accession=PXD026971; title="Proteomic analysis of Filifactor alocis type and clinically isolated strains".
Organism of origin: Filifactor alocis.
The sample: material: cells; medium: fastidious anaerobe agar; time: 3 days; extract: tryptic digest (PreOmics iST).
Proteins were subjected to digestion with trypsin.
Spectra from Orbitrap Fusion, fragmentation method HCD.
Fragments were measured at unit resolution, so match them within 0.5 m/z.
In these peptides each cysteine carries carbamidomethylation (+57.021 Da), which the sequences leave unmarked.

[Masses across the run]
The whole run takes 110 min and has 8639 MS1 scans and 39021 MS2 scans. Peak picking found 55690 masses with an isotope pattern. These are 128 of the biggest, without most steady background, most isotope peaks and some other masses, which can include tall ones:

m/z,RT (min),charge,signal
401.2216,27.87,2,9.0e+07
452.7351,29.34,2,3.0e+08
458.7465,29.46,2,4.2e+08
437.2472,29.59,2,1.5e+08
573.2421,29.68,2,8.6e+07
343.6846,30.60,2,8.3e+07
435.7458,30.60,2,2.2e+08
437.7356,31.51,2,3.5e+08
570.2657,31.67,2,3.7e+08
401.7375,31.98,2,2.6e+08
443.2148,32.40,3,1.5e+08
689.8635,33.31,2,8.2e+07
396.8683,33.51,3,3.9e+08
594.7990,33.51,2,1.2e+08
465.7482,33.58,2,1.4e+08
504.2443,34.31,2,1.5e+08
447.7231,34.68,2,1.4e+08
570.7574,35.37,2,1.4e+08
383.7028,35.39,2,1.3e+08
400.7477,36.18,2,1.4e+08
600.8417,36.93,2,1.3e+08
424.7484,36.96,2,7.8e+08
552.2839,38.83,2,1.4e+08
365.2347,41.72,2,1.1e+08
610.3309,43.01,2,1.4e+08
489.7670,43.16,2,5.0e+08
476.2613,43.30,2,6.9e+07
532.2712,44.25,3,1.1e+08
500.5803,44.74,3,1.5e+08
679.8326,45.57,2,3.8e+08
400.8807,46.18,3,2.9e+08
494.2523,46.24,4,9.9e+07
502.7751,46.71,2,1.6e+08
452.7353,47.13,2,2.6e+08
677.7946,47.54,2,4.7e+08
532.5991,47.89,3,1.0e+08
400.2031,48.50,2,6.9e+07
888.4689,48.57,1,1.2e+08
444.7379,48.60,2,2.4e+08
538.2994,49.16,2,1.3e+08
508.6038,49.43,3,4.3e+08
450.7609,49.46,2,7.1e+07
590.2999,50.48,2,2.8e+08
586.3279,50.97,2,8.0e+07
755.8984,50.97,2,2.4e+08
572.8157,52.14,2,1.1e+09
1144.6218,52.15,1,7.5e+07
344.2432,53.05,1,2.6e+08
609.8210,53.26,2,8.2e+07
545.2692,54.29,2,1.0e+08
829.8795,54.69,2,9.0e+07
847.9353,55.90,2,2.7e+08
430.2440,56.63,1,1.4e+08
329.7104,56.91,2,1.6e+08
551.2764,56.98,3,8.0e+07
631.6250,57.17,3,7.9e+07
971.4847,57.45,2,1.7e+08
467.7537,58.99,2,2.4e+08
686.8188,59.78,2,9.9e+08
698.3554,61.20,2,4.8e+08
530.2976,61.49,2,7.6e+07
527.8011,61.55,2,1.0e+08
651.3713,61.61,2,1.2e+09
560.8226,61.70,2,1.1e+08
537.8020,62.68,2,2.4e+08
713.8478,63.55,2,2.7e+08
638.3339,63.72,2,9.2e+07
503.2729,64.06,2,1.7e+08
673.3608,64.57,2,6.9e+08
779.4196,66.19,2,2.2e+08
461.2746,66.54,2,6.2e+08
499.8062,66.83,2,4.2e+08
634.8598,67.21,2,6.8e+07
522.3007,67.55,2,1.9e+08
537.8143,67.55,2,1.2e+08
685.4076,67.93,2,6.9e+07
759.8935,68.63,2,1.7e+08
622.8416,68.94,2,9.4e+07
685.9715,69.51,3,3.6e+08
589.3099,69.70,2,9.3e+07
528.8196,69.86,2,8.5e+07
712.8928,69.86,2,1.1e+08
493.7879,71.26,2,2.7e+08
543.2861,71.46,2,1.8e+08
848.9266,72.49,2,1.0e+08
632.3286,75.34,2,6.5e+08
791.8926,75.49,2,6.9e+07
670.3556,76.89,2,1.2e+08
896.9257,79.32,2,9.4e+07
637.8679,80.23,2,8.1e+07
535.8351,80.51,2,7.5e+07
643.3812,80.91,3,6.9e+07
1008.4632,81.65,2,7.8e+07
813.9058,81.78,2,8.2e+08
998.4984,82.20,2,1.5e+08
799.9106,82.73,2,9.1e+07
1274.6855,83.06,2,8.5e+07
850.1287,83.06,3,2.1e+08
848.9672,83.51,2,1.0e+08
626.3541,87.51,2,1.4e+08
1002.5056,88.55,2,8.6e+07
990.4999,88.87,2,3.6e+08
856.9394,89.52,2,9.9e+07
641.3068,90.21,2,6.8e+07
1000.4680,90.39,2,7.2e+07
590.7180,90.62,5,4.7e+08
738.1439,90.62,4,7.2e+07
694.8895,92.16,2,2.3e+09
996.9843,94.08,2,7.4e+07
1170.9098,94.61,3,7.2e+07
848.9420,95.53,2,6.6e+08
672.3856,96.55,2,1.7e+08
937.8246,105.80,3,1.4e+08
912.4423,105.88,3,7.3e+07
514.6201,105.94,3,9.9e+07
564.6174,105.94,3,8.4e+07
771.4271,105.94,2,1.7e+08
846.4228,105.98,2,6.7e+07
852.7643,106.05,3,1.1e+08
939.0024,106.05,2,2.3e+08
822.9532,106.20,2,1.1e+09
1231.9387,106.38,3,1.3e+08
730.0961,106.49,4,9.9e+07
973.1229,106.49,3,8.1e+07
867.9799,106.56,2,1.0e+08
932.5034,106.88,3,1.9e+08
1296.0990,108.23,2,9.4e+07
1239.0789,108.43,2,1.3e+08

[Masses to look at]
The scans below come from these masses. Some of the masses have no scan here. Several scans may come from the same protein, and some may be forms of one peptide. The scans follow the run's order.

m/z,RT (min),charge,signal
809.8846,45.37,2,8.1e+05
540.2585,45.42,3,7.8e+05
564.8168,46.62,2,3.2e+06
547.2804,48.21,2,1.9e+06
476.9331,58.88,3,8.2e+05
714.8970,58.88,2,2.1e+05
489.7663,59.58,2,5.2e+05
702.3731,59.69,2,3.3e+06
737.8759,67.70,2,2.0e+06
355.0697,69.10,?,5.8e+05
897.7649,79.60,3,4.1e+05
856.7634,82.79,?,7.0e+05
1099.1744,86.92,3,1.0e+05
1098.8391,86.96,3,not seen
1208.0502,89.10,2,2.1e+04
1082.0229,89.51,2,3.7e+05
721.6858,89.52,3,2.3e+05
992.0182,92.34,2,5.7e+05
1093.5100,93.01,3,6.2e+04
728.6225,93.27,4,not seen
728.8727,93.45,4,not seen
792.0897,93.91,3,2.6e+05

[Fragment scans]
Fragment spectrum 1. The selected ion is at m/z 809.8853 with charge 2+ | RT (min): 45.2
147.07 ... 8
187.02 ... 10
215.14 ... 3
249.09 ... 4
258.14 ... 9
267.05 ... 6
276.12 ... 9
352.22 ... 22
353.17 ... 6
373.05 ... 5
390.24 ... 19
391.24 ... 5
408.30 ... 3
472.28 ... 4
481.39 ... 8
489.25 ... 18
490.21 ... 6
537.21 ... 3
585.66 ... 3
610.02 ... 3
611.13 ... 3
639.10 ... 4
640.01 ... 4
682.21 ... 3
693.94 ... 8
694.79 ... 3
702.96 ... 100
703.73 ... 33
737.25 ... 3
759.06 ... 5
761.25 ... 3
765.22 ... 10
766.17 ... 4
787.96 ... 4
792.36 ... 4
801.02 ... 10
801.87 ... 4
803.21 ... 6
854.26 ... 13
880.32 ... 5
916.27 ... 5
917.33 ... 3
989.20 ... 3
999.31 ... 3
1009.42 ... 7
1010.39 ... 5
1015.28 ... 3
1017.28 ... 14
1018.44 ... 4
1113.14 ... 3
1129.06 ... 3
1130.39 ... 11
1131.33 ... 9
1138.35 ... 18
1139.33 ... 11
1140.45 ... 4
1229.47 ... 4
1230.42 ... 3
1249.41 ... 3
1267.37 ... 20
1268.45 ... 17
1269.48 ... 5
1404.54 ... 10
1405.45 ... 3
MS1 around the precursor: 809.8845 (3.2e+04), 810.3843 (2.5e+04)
Possible identities:
* TLHEEEDYIVNEK	99%
From: Protein translocase subunit SecA (secA, E8RK69)
Peak assignments: 147.07 -> y1+ | 276.12 -> y2+ | 390.24 -> y3+ | 489.25 -> y4+ | 765.22 -> y6+ | 880.32 -> y7+ | 1009.42 -> y8+ | 1138.35 -> y9+ | 1267.37 -> y10+ | 1404.54 -> y11+ | 702.96 -> y11++ | 215.14 -> b2+ | 352.22 -> b3+ | 481.39 -> b4+ | 610.02 -> b5+ | 854.26 -> b7+ | 1017.28 -> b8+ | 1130.39 -> b9+ | 1229.47 -> b10+ | 258.14 -> y2-H2O+ | 373.05 -> y3-NH3+ | 472.28 -> y4-NH3+ | 1249.41 -> y10-H2O+ | 693.94 -> y11-H2O++ | 999.31 -> b8-H2O+ | 187.02 -> a2+ | 801.02 -> parent-H2O++ | 353.17 -> b3+ iso1 | 391.24 -> y3+ iso1 | 490.21 -> y4+ iso1 | 766.17 -> y6+ iso1 | 1010.39 -> y8+ iso1 | 1018.44 -> b8+ iso1 | 1131.33 -> b9+ iso1 | 1139.33 -> y9+ iso1 | 1230.42 -> b10+ iso1 | 1268.45 -> y10+ iso1 | 1405.45 -> y11+ iso1

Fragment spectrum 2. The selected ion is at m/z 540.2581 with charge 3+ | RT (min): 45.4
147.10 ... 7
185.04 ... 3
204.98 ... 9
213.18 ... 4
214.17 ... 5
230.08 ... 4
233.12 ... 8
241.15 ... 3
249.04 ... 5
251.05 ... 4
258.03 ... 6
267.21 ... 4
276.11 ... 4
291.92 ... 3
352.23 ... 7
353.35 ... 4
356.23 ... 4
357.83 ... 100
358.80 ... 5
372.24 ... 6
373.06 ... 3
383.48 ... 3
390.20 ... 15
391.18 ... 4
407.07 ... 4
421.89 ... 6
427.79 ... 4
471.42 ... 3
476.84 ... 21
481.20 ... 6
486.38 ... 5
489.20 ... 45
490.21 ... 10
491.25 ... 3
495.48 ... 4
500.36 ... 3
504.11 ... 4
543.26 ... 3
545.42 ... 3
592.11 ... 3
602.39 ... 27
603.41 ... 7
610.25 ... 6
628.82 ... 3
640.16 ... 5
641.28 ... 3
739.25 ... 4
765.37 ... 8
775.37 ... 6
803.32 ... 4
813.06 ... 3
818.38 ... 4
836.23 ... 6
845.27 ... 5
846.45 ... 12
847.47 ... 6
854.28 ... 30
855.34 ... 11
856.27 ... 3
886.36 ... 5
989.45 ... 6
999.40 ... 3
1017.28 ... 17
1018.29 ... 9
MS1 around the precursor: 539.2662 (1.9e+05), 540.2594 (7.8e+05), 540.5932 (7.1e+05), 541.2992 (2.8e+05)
The same neutral mass as scan 1, in a different charge state and at about the same time. Shared peaks include that scan's b5+, b7+, b8+, y1+, y2+, y3+, y4+ and y6+.
Possible identities:
* TLHEEEDYIVNEK	99%
From: Protein translocase subunit SecA (secA, E8RK69)
Peak assignments: 147.10 -> y1+ | 276.11 -> y2+ | 390.20 -> y3+ | 489.20 -> y4+ | 602.39 -> y5+ | 765.37 -> y6+ | 352.23 -> b3+ | 481.20 -> b4+ | 610.25 -> b5+ | 739.25 -> b6+ | 854.28 -> b7+ | 427.79 -> b7++ | 1017.28 -> b8+ | 999.40 -> b8-H2O+ | 391.18 -> y3+ iso1 | 490.21 -> y4+ iso1 | 603.41 -> y5+ iso1 | 855.34 -> b7+ iso1 | 1018.29 -> b8+ iso1

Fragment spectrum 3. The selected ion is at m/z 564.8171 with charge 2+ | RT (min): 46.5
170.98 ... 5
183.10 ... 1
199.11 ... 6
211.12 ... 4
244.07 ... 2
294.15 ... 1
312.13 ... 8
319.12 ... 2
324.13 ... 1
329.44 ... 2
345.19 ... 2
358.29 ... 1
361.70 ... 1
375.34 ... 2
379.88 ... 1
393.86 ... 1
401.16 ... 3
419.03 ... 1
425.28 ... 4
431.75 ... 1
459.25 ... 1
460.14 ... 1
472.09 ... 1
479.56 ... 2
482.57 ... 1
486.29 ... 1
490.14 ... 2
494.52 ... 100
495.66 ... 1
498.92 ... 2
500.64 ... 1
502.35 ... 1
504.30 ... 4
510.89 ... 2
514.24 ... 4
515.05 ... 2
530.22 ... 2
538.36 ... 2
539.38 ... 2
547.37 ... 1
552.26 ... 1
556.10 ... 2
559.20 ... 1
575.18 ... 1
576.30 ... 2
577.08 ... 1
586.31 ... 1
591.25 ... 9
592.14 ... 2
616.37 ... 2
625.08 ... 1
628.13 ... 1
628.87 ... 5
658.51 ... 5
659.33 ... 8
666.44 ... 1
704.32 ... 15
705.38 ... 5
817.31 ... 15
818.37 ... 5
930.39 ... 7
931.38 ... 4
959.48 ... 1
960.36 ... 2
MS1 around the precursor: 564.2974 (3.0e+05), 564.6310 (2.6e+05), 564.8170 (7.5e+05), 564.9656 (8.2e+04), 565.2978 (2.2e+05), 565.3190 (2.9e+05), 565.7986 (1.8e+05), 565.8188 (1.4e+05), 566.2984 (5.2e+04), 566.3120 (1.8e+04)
Possible identities:
* TPLIISGQGDK	99%
From: Protein translocase subunit SecA (secA, E8RK69)
Peak assignments: 504.30 -> y5+ | 591.25 -> y6+ | 704.32 -> y7+ | 817.31 -> y8+ | 930.39 -> y9+ | 514.24 -> y10++ | 199.11 -> b2+ | 312.13 -> b3+ | 425.28 -> b4+ | 170.98 -> a2+ | 592.14 -> y6+ iso1 | 705.38 -> y7+ iso1 | 818.37 -> y8+ iso1 | 931.38 -> y9+ iso1

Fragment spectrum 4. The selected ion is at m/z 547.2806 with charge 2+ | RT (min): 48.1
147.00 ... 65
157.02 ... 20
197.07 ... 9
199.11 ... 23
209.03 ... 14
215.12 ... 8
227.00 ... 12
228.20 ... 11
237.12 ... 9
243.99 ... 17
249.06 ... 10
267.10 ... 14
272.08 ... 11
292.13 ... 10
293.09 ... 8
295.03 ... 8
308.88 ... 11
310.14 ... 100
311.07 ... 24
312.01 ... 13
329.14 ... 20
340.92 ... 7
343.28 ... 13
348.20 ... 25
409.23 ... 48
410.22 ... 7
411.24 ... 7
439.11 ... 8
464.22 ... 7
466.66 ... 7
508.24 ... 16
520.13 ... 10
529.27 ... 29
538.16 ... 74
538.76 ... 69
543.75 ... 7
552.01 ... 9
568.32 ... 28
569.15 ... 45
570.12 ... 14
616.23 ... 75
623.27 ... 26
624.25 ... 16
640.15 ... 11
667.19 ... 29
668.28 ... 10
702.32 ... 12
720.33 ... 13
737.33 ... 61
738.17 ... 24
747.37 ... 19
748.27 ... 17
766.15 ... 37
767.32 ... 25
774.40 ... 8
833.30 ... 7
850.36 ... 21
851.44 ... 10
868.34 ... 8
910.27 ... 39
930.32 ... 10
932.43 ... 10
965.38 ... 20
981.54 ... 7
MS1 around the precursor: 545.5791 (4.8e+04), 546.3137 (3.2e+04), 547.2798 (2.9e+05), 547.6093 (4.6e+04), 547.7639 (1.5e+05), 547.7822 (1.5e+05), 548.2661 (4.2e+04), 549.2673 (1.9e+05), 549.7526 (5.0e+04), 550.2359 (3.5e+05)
Possible identities:
* QDLNDVVYK	99%
From: Protein translocase subunit SecA (secA, E8RK69)
Peak assignments: 147.00 -> y1+ | 310.14 -> y2+ | 409.23 -> y3+ | 508.24 -> y4+ | 623.27 -> y5+ | 737.33 -> y6+ | 850.36 -> y7+ | 965.38 -> y8+ | 243.99 -> b2+ | 292.13 -> y2-H2O+ | 720.33 -> y6-NH3+ | 833.30 -> y7-NH3+ | 227.00 -> b2-NH3+ | 569.15 -> b5-NH3+ | 667.19 -> b6-H2O+ | 930.32 -> b8-NH3+ | 329.14 -> a3+ | 538.16 -> parent-H2O++ | 410.22 -> y3+ iso1 | 570.12 -> b5-NH3+ iso1 | 668.28 -> b6-H2O+ iso1 | 738.17 -> y6+ iso1 | 851.44 -> y7+ iso1

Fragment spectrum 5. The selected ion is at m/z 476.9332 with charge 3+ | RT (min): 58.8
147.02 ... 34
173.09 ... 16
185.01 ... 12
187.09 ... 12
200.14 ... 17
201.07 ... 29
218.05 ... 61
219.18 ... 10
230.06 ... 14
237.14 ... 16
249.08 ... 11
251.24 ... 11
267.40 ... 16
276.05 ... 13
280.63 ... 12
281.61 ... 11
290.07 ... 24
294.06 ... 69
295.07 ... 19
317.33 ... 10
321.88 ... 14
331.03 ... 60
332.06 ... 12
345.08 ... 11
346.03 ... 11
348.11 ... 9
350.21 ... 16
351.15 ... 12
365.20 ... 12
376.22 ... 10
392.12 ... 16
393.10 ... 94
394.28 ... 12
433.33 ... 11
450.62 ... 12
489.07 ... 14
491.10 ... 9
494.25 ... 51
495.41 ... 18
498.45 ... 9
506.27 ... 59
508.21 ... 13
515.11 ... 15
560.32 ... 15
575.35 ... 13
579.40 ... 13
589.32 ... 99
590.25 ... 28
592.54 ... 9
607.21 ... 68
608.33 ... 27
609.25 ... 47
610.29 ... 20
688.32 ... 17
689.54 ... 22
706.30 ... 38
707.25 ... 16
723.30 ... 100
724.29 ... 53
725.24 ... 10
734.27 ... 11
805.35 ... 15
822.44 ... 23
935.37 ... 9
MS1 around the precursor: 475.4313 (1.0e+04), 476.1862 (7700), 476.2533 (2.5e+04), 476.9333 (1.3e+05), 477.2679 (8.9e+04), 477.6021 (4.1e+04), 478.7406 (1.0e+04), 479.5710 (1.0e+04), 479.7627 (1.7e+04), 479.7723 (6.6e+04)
Possible identities:
* GVHVITVNDYLAK	99%
From: Protein translocase subunit SecA (secA, E8RK69)
Peak assignments: 147.02 -> y1+ | 218.05 -> y2+ | 331.03 -> y3+ | 494.25 -> y4+ | 609.25 -> y5+ | 723.30 -> y6+ | 822.44 -> y7+ | 294.06 -> b3+ | 393.10 -> b4+ | 506.27 -> b5+ | 607.21 -> b6+ | 706.30 -> b7+ | 935.37 -> b9+ | 201.07 -> y2-NH3+ | 805.35 -> y7-NH3+ | 276.05 -> b3-H2O+ | 688.32 -> b7-H2O+ | 394.28 -> b4+ iso1 | 495.41 -> y4+ iso1 | 608.33 -> b6+ iso1 | 610.29 -> y5+ iso1 | 707.25 -> b7+ iso1 | 724.29 -> y6+ iso1

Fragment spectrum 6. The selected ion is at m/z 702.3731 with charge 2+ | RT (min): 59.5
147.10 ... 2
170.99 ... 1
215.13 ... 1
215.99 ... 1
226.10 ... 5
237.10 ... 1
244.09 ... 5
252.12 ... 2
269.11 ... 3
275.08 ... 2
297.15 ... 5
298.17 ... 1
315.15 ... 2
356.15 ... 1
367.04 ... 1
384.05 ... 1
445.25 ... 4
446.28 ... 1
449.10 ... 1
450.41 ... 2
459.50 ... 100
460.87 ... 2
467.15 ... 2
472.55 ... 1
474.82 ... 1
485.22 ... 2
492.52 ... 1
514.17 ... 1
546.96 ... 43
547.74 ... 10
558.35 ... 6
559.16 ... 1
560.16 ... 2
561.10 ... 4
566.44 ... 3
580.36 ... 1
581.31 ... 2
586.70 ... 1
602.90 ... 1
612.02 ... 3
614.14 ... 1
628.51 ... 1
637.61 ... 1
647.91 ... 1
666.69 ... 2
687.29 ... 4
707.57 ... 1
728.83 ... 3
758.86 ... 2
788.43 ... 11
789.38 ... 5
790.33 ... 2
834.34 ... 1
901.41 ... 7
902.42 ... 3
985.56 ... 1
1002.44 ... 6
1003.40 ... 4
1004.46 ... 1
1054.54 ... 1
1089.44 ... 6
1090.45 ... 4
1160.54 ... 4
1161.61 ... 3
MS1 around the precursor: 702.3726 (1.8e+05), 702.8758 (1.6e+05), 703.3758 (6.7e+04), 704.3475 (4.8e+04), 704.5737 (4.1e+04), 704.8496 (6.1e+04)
Possible identities:
* ENASTLTEIGLQK	99%
From: Protein translocase subunit SecA (secA, E8RK69)
Peak assignments: 147.10 -> y1+ | 445.25 -> y4+ | 558.35 -> y5+ | 687.29 -> y6+ | 788.43 -> y7+ | 901.41 -> y8+ | 1002.44 -> y9+ | 1089.44 -> y10+ | 1160.54 -> y11+ | 244.09 -> b2+ | 315.15 -> b3+ | 226.10 -> b2-H2O+ | 297.15 -> b3-H2O+ | 446.28 -> y4+ iso1 | 559.16 -> y5+ iso1 | 789.38 -> y7+ iso1 | 902.42 -> y8+ iso1 | 1003.40 -> y9+ iso1 | 1090.45 -> y10+ iso1 | 1161.61 -> y11+ iso1

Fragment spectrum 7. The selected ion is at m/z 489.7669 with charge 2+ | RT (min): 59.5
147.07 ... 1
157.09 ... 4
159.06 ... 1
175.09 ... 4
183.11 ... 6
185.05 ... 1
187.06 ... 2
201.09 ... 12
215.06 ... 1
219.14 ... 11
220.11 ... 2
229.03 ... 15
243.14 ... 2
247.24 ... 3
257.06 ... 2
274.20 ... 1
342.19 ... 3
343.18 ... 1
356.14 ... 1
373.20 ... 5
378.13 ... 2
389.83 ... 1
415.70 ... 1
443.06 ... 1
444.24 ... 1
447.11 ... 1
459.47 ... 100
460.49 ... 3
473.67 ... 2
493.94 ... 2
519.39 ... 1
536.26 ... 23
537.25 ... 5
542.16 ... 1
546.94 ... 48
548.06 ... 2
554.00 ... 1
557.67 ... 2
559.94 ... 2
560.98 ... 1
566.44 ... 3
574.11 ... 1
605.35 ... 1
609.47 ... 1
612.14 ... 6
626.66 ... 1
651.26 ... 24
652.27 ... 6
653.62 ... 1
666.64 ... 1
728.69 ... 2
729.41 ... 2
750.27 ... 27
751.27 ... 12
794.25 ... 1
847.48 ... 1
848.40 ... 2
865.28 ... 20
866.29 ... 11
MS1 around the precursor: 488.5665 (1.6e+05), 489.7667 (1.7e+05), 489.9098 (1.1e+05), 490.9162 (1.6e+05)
Possible identities:
* LDVDYVVR	99%
From: Protein translocase subunit SecA (secA, E8RK69)
Peak assignments: 175.09 -> y1+ | 373.20 -> y3+ | 536.26 -> y4+ | 651.26 -> y5+ | 750.27 -> y6+ | 865.28 -> y7+ | 229.03 -> b2+ | 157.09 -> y1-H2O+ | 201.09 -> a2+ | 537.25 -> y4+ iso1 | 652.27 -> y5+ iso1 | 751.27 -> y6+ iso1 | 866.29 -> y7+ iso1

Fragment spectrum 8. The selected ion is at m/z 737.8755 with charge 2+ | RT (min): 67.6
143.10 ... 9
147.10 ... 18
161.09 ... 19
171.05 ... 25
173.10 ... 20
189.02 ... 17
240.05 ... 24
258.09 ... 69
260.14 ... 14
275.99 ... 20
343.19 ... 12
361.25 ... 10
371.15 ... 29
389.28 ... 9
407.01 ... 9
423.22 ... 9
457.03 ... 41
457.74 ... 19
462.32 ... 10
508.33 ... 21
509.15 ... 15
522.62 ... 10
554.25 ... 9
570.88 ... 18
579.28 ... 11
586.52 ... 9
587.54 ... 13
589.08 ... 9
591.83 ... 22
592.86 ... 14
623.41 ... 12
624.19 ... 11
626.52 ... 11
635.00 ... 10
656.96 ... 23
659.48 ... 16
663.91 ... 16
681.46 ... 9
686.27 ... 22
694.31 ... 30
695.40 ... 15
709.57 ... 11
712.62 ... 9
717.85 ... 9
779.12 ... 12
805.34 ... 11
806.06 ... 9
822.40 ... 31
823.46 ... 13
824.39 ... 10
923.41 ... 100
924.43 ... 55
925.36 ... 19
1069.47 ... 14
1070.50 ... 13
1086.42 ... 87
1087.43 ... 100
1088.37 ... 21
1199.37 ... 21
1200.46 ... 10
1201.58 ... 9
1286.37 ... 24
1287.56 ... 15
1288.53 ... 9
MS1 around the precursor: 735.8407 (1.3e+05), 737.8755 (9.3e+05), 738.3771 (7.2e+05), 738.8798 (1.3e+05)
Possible identities:
* STSLYTQADTFIK	99%
From: Protein translocase subunit SecA (secA, E8RK69)
Peak assignments: 147.10 -> y1+ | 260.14 -> y2+ | 407.01 -> y3+ | 508.33 -> y4+ | 623.41 -> y5+ | 694.31 -> y6+ | 822.40 -> y7+ | 923.41 -> y8+ | 462.32 -> y8++ | 1086.42 -> y9+ | 1199.37 -> y10+ | 189.02 -> b2+ | 275.99 -> b3+ | 805.34 -> y7-NH3+ | 1069.47 -> y9-NH3+ | 171.05 -> b2-H2O+ | 258.09 -> b3-H2O+ | 371.15 -> b4-H2O+ | 161.09 -> a2+ | 361.25 -> a4+ | 389.28 -> b4+ or y3-H2O+ | 695.40 -> y6+ iso1 | 823.46 -> y7+ iso1 | 924.43 -> y8+ iso1 | 1200.46 -> y10+ iso1

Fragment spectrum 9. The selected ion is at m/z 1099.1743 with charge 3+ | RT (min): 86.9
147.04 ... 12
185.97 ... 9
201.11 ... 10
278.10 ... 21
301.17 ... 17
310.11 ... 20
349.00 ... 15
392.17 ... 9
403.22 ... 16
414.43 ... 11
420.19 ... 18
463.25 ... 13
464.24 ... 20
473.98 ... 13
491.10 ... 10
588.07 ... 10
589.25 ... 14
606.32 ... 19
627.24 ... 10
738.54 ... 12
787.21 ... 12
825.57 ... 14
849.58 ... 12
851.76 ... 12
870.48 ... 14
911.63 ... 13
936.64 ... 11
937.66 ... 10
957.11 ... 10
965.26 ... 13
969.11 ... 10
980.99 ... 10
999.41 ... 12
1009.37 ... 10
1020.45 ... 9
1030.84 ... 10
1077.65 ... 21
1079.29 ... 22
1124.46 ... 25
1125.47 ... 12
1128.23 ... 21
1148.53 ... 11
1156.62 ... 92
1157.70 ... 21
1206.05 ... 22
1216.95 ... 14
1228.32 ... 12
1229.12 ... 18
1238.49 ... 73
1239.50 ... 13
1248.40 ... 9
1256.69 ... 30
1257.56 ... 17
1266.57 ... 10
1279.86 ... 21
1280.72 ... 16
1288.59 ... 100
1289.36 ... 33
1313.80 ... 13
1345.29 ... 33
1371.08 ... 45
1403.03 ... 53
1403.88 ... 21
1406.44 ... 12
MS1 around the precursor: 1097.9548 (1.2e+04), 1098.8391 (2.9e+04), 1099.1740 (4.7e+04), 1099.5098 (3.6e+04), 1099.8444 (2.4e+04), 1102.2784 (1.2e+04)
Possible identities:
* AAYNADITYGTNNEFGFDYLRDNM[+15.9949]VIYK with an M+1 precursor	99%
From: Protein translocase subunit SecA (secA, E8RK69)
Peak assignments: 147.04 -> y1+ | 310.11 -> y2+ | 825.57 -> y13++ | 1020.45 -> y16++ | 1077.65 -> y17++ | 1128.23 -> y18++ | 1156.62 -> y19++ | 1288.59 -> y21++ | 1345.29 -> y22++ | 1403.03 -> y23++ | 420.19 -> b4+ | 491.10 -> b5+ | 606.32 -> b6+ | 851.76 -> b16++ | 1256.69 -> b22++ | 1313.80 -> b23++ | 403.22 -> b4-NH3+ | 589.25 -> b6-NH3+ | 1124.46 -> b11-NH3+ | 278.10 -> a3+ | 463.25 -> a5+ | 392.17 -> y6++ or a4+ | 1238.49 -> y20++ or b12-NH3+ | 1125.47 -> b11-NH3+ iso1

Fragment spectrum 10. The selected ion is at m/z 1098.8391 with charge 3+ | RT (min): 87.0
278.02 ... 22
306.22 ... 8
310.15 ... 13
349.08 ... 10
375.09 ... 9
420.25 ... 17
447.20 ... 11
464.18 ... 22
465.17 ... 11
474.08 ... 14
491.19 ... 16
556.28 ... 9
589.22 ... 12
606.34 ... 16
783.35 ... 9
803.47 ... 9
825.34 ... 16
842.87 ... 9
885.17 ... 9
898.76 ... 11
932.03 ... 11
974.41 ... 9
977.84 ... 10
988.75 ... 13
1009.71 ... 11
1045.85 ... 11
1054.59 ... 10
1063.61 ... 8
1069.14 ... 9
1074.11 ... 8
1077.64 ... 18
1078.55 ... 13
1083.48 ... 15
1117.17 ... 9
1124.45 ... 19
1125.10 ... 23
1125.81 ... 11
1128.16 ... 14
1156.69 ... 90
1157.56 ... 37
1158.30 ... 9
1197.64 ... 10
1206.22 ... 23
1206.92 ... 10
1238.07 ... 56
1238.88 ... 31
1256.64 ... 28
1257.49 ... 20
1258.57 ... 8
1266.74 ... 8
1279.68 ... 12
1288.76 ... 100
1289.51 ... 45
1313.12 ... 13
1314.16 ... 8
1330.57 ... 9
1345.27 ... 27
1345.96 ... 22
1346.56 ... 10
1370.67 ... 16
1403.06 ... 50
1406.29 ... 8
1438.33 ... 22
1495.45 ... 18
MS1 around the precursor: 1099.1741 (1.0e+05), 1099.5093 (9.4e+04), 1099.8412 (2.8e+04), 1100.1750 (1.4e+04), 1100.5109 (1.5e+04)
Possible identities:
* AAYNADITYGTNNEFGFDYLRDNM[+15.9949]VIYK	99%
From: Protein translocase subunit SecA (secA, E8RK69)
Peak assignments: 310.15 -> y2+ | 783.35 -> y6+ | 1054.59 -> y8+ | 1330.57 -> y10+ | 1077.64 -> y17++ | 1128.16 -> y18++ | 1156.69 -> y19++ | 1238.07 -> y20++ | 1288.76 -> y21++ | 1345.27 -> y22++ | 1403.06 -> y23++ | 1438.33 -> y24++ | 1495.45 -> y25++ | 306.22 -> b3+ | 420.25 -> b4+ | 491.19 -> b5+ | 606.34 -> b6+ | 1256.64 -> b22++ | 589.22 -> b6-NH3+ | 803.47 -> b8-NH3+ | 1124.45 -> b11-NH3+ | 842.87 -> b16-H2O++

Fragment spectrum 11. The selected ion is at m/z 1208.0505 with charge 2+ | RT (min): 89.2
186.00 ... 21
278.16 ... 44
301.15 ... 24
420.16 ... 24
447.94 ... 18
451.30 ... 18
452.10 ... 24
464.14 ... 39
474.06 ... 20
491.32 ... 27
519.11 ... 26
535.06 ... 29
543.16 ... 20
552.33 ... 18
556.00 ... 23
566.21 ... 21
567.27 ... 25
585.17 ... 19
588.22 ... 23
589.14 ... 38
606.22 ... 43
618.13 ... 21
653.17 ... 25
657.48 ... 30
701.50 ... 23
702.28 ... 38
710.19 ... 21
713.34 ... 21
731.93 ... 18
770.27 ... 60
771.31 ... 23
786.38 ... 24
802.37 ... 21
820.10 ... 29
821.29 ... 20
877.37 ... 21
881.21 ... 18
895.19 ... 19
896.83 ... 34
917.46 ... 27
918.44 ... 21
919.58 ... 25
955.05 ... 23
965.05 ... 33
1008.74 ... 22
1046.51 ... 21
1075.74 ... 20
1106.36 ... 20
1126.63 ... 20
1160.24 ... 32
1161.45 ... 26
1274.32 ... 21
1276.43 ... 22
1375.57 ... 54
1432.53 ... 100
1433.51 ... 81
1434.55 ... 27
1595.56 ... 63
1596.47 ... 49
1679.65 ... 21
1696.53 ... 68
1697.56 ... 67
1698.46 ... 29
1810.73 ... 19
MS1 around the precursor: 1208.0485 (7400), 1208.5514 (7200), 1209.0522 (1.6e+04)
Against scan 10, this peptide measures about 879.41 Da lighter. Shared peaks include that scan's b4+, b5+ and b6+. Shifted by that mass: scan 10's y10+ to 451.30 (y3+ here).
Possible identities:
* AAYNADITYGTNNEFGFDYLR	99%
From: Protein translocase subunit SecA (secA, E8RK69)
Peak assignments: 451.30 -> y3+ | 566.21 -> y4+ | 713.34 -> y5+ | 770.27 -> y6+ | 917.46 -> y7+ | 1046.51 -> y8+ | 1160.24 -> y9+ | 1274.32 -> y10+ | 1375.57 -> y11+ | 1432.53 -> y12+ | 1595.56 -> y13+ | 1696.53 -> y14+ | 420.16 -> b4+ | 491.32 -> b5+ | 606.22 -> b6+ | 820.10 -> b8+ | 1679.65 -> y14-NH3+ | 474.06 -> b5-NH3+ | 588.22 -> b6-H2O+ | 589.14 -> b6-NH3+ | 702.28 -> b7-NH3+ | 802.37 -> b8-H2O+ | 278.16 -> a3+ | 771.31 -> y6+ iso1 | 1433.51 -> y12+ iso1 | 1596.47 -> y13+ iso1 | 1697.56 -> y14+ iso1

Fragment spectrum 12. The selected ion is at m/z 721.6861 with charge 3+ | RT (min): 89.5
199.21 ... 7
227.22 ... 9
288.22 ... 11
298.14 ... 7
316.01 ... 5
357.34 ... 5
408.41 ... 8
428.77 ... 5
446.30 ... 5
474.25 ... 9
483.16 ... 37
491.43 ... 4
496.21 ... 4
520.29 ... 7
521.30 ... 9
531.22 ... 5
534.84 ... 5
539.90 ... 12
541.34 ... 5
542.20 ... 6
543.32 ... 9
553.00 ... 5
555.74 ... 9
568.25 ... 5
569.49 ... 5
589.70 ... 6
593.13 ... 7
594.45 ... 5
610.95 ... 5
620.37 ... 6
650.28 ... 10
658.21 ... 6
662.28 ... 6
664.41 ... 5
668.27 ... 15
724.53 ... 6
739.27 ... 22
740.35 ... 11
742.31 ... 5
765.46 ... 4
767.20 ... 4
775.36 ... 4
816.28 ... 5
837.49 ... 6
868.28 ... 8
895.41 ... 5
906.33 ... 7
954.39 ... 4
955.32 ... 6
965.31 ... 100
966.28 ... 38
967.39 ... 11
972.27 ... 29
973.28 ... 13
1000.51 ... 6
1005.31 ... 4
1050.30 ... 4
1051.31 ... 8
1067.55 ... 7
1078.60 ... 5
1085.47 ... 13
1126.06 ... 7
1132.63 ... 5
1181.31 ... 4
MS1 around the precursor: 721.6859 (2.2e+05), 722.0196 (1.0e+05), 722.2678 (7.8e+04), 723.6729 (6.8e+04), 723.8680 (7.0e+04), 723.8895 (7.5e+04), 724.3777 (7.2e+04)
Possible identities:
* LQNGETVDDILPEAFSVCR	99%
From: Protein translocase subunit SecA (secA, E8RK69)
Peak assignments: 521.30 -> y4+ | 668.27 -> y5+ | 739.27 -> y6+ | 868.28 -> y7+ | 965.31 -> y8+ | 483.16 -> y8++ | 1078.60 -> y9+ | 539.90 -> y9++ | 542.20 -> b5+ | 742.31 -> b7+ | 972.27 -> b9+ | 1085.47 -> b10+ | 543.32 -> b10++ | 650.28 -> y5-H2O+ | 954.39 -> b9-H2O+ | 955.32 -> b9-NH3+ | 740.35 -> y6+ iso1 | 966.28 -> y8+ iso1 | 973.28 -> b9+ iso1

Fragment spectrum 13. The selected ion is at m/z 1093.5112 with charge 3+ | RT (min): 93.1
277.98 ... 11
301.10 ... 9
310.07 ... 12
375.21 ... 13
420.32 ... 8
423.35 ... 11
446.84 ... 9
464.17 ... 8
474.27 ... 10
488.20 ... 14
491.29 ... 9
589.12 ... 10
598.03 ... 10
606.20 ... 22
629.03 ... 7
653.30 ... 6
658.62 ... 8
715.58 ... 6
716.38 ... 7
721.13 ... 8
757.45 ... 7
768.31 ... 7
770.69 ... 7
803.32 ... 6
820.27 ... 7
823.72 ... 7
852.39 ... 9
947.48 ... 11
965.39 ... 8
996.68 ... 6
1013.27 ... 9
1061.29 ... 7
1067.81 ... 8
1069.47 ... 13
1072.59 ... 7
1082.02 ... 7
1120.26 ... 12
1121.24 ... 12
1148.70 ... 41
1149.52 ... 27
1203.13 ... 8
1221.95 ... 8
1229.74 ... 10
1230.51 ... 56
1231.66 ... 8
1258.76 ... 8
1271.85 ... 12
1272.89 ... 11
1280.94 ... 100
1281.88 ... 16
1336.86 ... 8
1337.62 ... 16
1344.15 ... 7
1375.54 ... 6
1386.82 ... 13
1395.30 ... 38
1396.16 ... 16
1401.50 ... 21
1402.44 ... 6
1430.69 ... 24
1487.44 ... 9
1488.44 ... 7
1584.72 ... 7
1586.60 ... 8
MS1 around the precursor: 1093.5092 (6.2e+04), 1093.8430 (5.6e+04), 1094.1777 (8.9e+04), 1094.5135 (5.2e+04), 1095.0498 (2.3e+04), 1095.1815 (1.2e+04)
Against scan 10, this peptide measures about 15.98 Da lighter. Shared peaks include scan 10's b4+, b5+, b6+ and y2+. Shifted by that mass, divided by the ion's charge: scan 10's y17++ to 1069.47, y18++ to 1120.26, y19++ to 1148.70, y20++ to 1230.51, y21++ to 1280.94.
Possible identities:
* AAYNADITYGTNNEFGFDYLRDNMVIYK	90%
From: Protein translocase subunit SecA (secA, E8RK69)
Peak assignments: 310.07 -> y2+ | 423.35 -> y3+ | 653.30 -> y5+ | 715.58 -> y11++ | 1069.47 -> y17++ | 1120.26 -> y18++ | 1148.70 -> y19++ | 1230.51 -> y20++ | 1280.94 -> y21++ | 1337.62 -> y22++ | 1487.44 -> y25++ | 420.32 -> b4+ | 491.29 -> b5+ | 606.20 -> b6+ | 820.27 -> b8+ | 1121.24 -> b20++ | 474.27 -> b5-NH3+ | 589.12 -> b6-NH3+ | 803.32 -> b8-NH3+ | 965.39 -> b9-H2O+ | 277.98 -> a3+

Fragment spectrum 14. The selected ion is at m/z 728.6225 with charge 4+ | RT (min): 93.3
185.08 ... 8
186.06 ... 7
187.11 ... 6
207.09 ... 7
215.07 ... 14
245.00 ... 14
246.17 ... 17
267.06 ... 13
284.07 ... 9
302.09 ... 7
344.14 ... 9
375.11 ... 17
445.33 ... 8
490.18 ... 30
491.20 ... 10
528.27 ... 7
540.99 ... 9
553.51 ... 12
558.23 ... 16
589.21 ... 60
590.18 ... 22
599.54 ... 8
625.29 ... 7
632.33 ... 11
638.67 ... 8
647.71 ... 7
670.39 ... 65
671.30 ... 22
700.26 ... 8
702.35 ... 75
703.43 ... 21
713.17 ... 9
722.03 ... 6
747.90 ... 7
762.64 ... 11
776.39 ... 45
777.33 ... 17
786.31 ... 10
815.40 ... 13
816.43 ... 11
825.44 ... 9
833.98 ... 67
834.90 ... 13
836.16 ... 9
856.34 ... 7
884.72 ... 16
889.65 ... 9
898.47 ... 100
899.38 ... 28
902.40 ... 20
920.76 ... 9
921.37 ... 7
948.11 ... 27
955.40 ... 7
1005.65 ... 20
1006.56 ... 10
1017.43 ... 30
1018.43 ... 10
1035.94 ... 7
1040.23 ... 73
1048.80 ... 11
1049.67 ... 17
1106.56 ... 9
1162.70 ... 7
Possible identities:
* HEMVQRPLNYAIVDEVDSILVDEAR	99%
From: Protein translocase subunit SecA (secA, E8RK69)
Peak assignments: 246.17 -> y2+ | 375.11 -> y3+ | 490.18 -> y4+ | 589.21 -> y5+ | 702.35 -> y6+ | 815.40 -> y7+ | 902.40 -> y8+ | 1017.43 -> y9+ | 267.06 -> b2+ | 625.29 -> b5+ | 670.39 -> b11++ | 776.39 -> b13++ | 833.98 -> b14++ | 898.47 -> b15++ | 948.11 -> b16++ | 1005.65 -> b17++ | 1048.80 -> b18++ | 1040.23 -> b18-H2O++ | 889.65 -> b23+++ or b15-H2O++ | 491.20 -> y4+ iso1 | 590.18 -> y5+ iso1 | 703.43 -> y6+ iso1 | 1018.43 -> y9+ iso1

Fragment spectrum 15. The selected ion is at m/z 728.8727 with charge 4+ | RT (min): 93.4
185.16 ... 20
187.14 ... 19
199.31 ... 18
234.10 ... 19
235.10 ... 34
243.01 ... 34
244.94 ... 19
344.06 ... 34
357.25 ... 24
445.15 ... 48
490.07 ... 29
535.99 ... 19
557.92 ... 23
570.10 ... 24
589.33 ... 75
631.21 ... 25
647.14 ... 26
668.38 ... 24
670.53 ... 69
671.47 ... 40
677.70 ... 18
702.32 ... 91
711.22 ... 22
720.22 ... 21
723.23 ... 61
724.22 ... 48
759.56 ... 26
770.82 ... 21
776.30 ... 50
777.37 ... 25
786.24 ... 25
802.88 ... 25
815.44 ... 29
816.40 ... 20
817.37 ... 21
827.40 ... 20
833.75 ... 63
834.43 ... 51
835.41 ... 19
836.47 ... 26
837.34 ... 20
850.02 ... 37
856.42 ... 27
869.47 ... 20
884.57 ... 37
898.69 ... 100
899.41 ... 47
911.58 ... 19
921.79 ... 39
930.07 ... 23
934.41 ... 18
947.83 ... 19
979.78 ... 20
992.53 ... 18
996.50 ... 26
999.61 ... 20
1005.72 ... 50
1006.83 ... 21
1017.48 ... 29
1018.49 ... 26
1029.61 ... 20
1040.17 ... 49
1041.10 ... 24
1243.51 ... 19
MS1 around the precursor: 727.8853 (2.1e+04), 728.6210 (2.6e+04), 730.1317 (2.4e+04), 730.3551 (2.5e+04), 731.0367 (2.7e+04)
Possible identities:
* HEMVQRPLNYAIVDEVDSILVDEAR with an M+1 precursor	90%
From: Protein translocase subunit SecA (secA, E8RK69)
Peak assignments: 490.07 -> y4+ | 589.33 -> y5+ | 702.32 -> y6+ | 815.44 -> y7+ | 1017.48 -> y9+ | 670.53 -> b11++ | 776.30 -> b13++ | 833.75 -> b14++ | 898.69 -> b15++ | 947.83 -> b16++ | 1005.72 -> b17++ | 357.25 -> y3-H2O+ | 996.50 -> b17-H2O++ | 1040.17 -> b18-H2O++ | 816.40 -> y7+ iso1

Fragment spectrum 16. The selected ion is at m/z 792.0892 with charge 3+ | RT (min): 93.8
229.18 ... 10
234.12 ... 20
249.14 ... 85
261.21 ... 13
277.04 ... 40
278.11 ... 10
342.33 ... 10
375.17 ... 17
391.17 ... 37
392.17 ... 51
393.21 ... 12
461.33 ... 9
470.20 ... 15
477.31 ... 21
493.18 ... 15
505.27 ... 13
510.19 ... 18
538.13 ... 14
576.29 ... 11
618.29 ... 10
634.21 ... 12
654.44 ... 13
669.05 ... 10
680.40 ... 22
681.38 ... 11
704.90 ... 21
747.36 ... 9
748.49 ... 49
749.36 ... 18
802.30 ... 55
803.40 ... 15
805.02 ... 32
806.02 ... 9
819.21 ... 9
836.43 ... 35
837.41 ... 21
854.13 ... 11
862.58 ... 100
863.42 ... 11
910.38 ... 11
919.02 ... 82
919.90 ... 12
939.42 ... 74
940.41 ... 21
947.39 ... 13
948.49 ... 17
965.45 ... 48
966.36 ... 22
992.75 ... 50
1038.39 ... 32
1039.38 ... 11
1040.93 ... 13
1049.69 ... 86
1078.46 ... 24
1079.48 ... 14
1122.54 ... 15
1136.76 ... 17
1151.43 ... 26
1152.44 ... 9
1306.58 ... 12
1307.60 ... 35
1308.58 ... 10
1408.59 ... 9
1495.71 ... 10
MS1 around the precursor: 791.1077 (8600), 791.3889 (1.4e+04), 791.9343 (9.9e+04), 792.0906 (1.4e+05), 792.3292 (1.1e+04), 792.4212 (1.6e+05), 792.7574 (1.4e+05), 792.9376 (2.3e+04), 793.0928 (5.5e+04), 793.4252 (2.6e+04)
Possible identities:
* LYNFLDLSTGVIVHGLNNTQR	99%
From: Protein translocase subunit SecA (secA, E8RK69)
Peak assignments: 802.30 -> y7+ | 939.42 -> y8+ | 1038.39 -> y9+ | 1151.43 -> y10+ | 576.29 -> y10++ | 1307.60 -> y12+ | 654.44 -> y12++ | 1408.59 -> y13+ | 704.90 -> y13++ | 1495.71 -> y14+ | 748.49 -> y14++ | 805.02 -> y15++ | 862.58 -> y16++ | 919.02 -> y17++ | 992.75 -> y18++ | 1049.69 -> y19++ | 277.04 -> b2+ | 391.17 -> b3+ | 538.13 -> b4+ | 669.05 -> b12++ | 634.21 -> b5-NH3+ | 249.14 -> a2+ | 510.19 -> a4+ | 470.20 -> y8++ or y13+++ | 803.40 -> y7+ iso1 | 940.41 -> y8+ iso1 | 1039.38 -> y9+ iso1 | 1152.44 -> y10+ iso1 | 1308.58 -> y12+ iso1

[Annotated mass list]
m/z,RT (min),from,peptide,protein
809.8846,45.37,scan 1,TLHEEEDYIVNEK,secA
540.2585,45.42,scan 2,TLHEEEDYIVNEK,secA
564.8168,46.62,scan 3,TPLIISGQGDK,secA
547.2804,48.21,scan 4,QDLNDVVYK,secA
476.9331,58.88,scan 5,GVHVITVNDYLAK,secA
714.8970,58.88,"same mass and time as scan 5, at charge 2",GVHVITVNDYLAK,secA
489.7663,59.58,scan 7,LDVDYVVR,secA
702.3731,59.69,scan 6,ENASTLTEIGLQK,secA
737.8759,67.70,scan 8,STSLYTQADTFIK,secA
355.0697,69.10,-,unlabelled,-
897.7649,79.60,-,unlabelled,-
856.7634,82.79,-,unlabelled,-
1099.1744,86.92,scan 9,AAYNADITYGTNNEFGFDYLRDNM[+15.9949]VIYK with an M+1 precursor,secA
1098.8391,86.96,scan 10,AAYNADITYGTNNEFGFDYLRDNM[+15.9949]VIYK,secA
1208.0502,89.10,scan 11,AAYNADITYGTNNEFGFDYLR,secA
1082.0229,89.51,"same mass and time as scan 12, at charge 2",LQNGETVDDILPEAFSVCR,secA
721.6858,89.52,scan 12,LQNGETVDDILPEAFSVCR,secA
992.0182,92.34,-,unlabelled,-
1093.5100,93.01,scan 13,AAYNADITYGTNNEFGFDYLRDNMVIYK,secA
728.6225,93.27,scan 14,HEMVQRPLNYAIVDEVDSILVDEAR,secA
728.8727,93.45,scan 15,HEMVQRPLNYAIVDEVDSILVDEAR with an M+1 precursor,secA
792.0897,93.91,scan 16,LYNFLDLSTGVIVHGLNNTQR,secA

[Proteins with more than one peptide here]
- Scans 1, 2, 3, 4, 5, 6, 7, 8, 9, 10, 11, 12, 13, 14, 15 and 16: 12 peptides of Protein translocase subunit SecA (secA, E8RK69). These scans cover residues 49-67, 120-132, 141-161, 163-265, 299-306 and 398-406 of its 914 residues.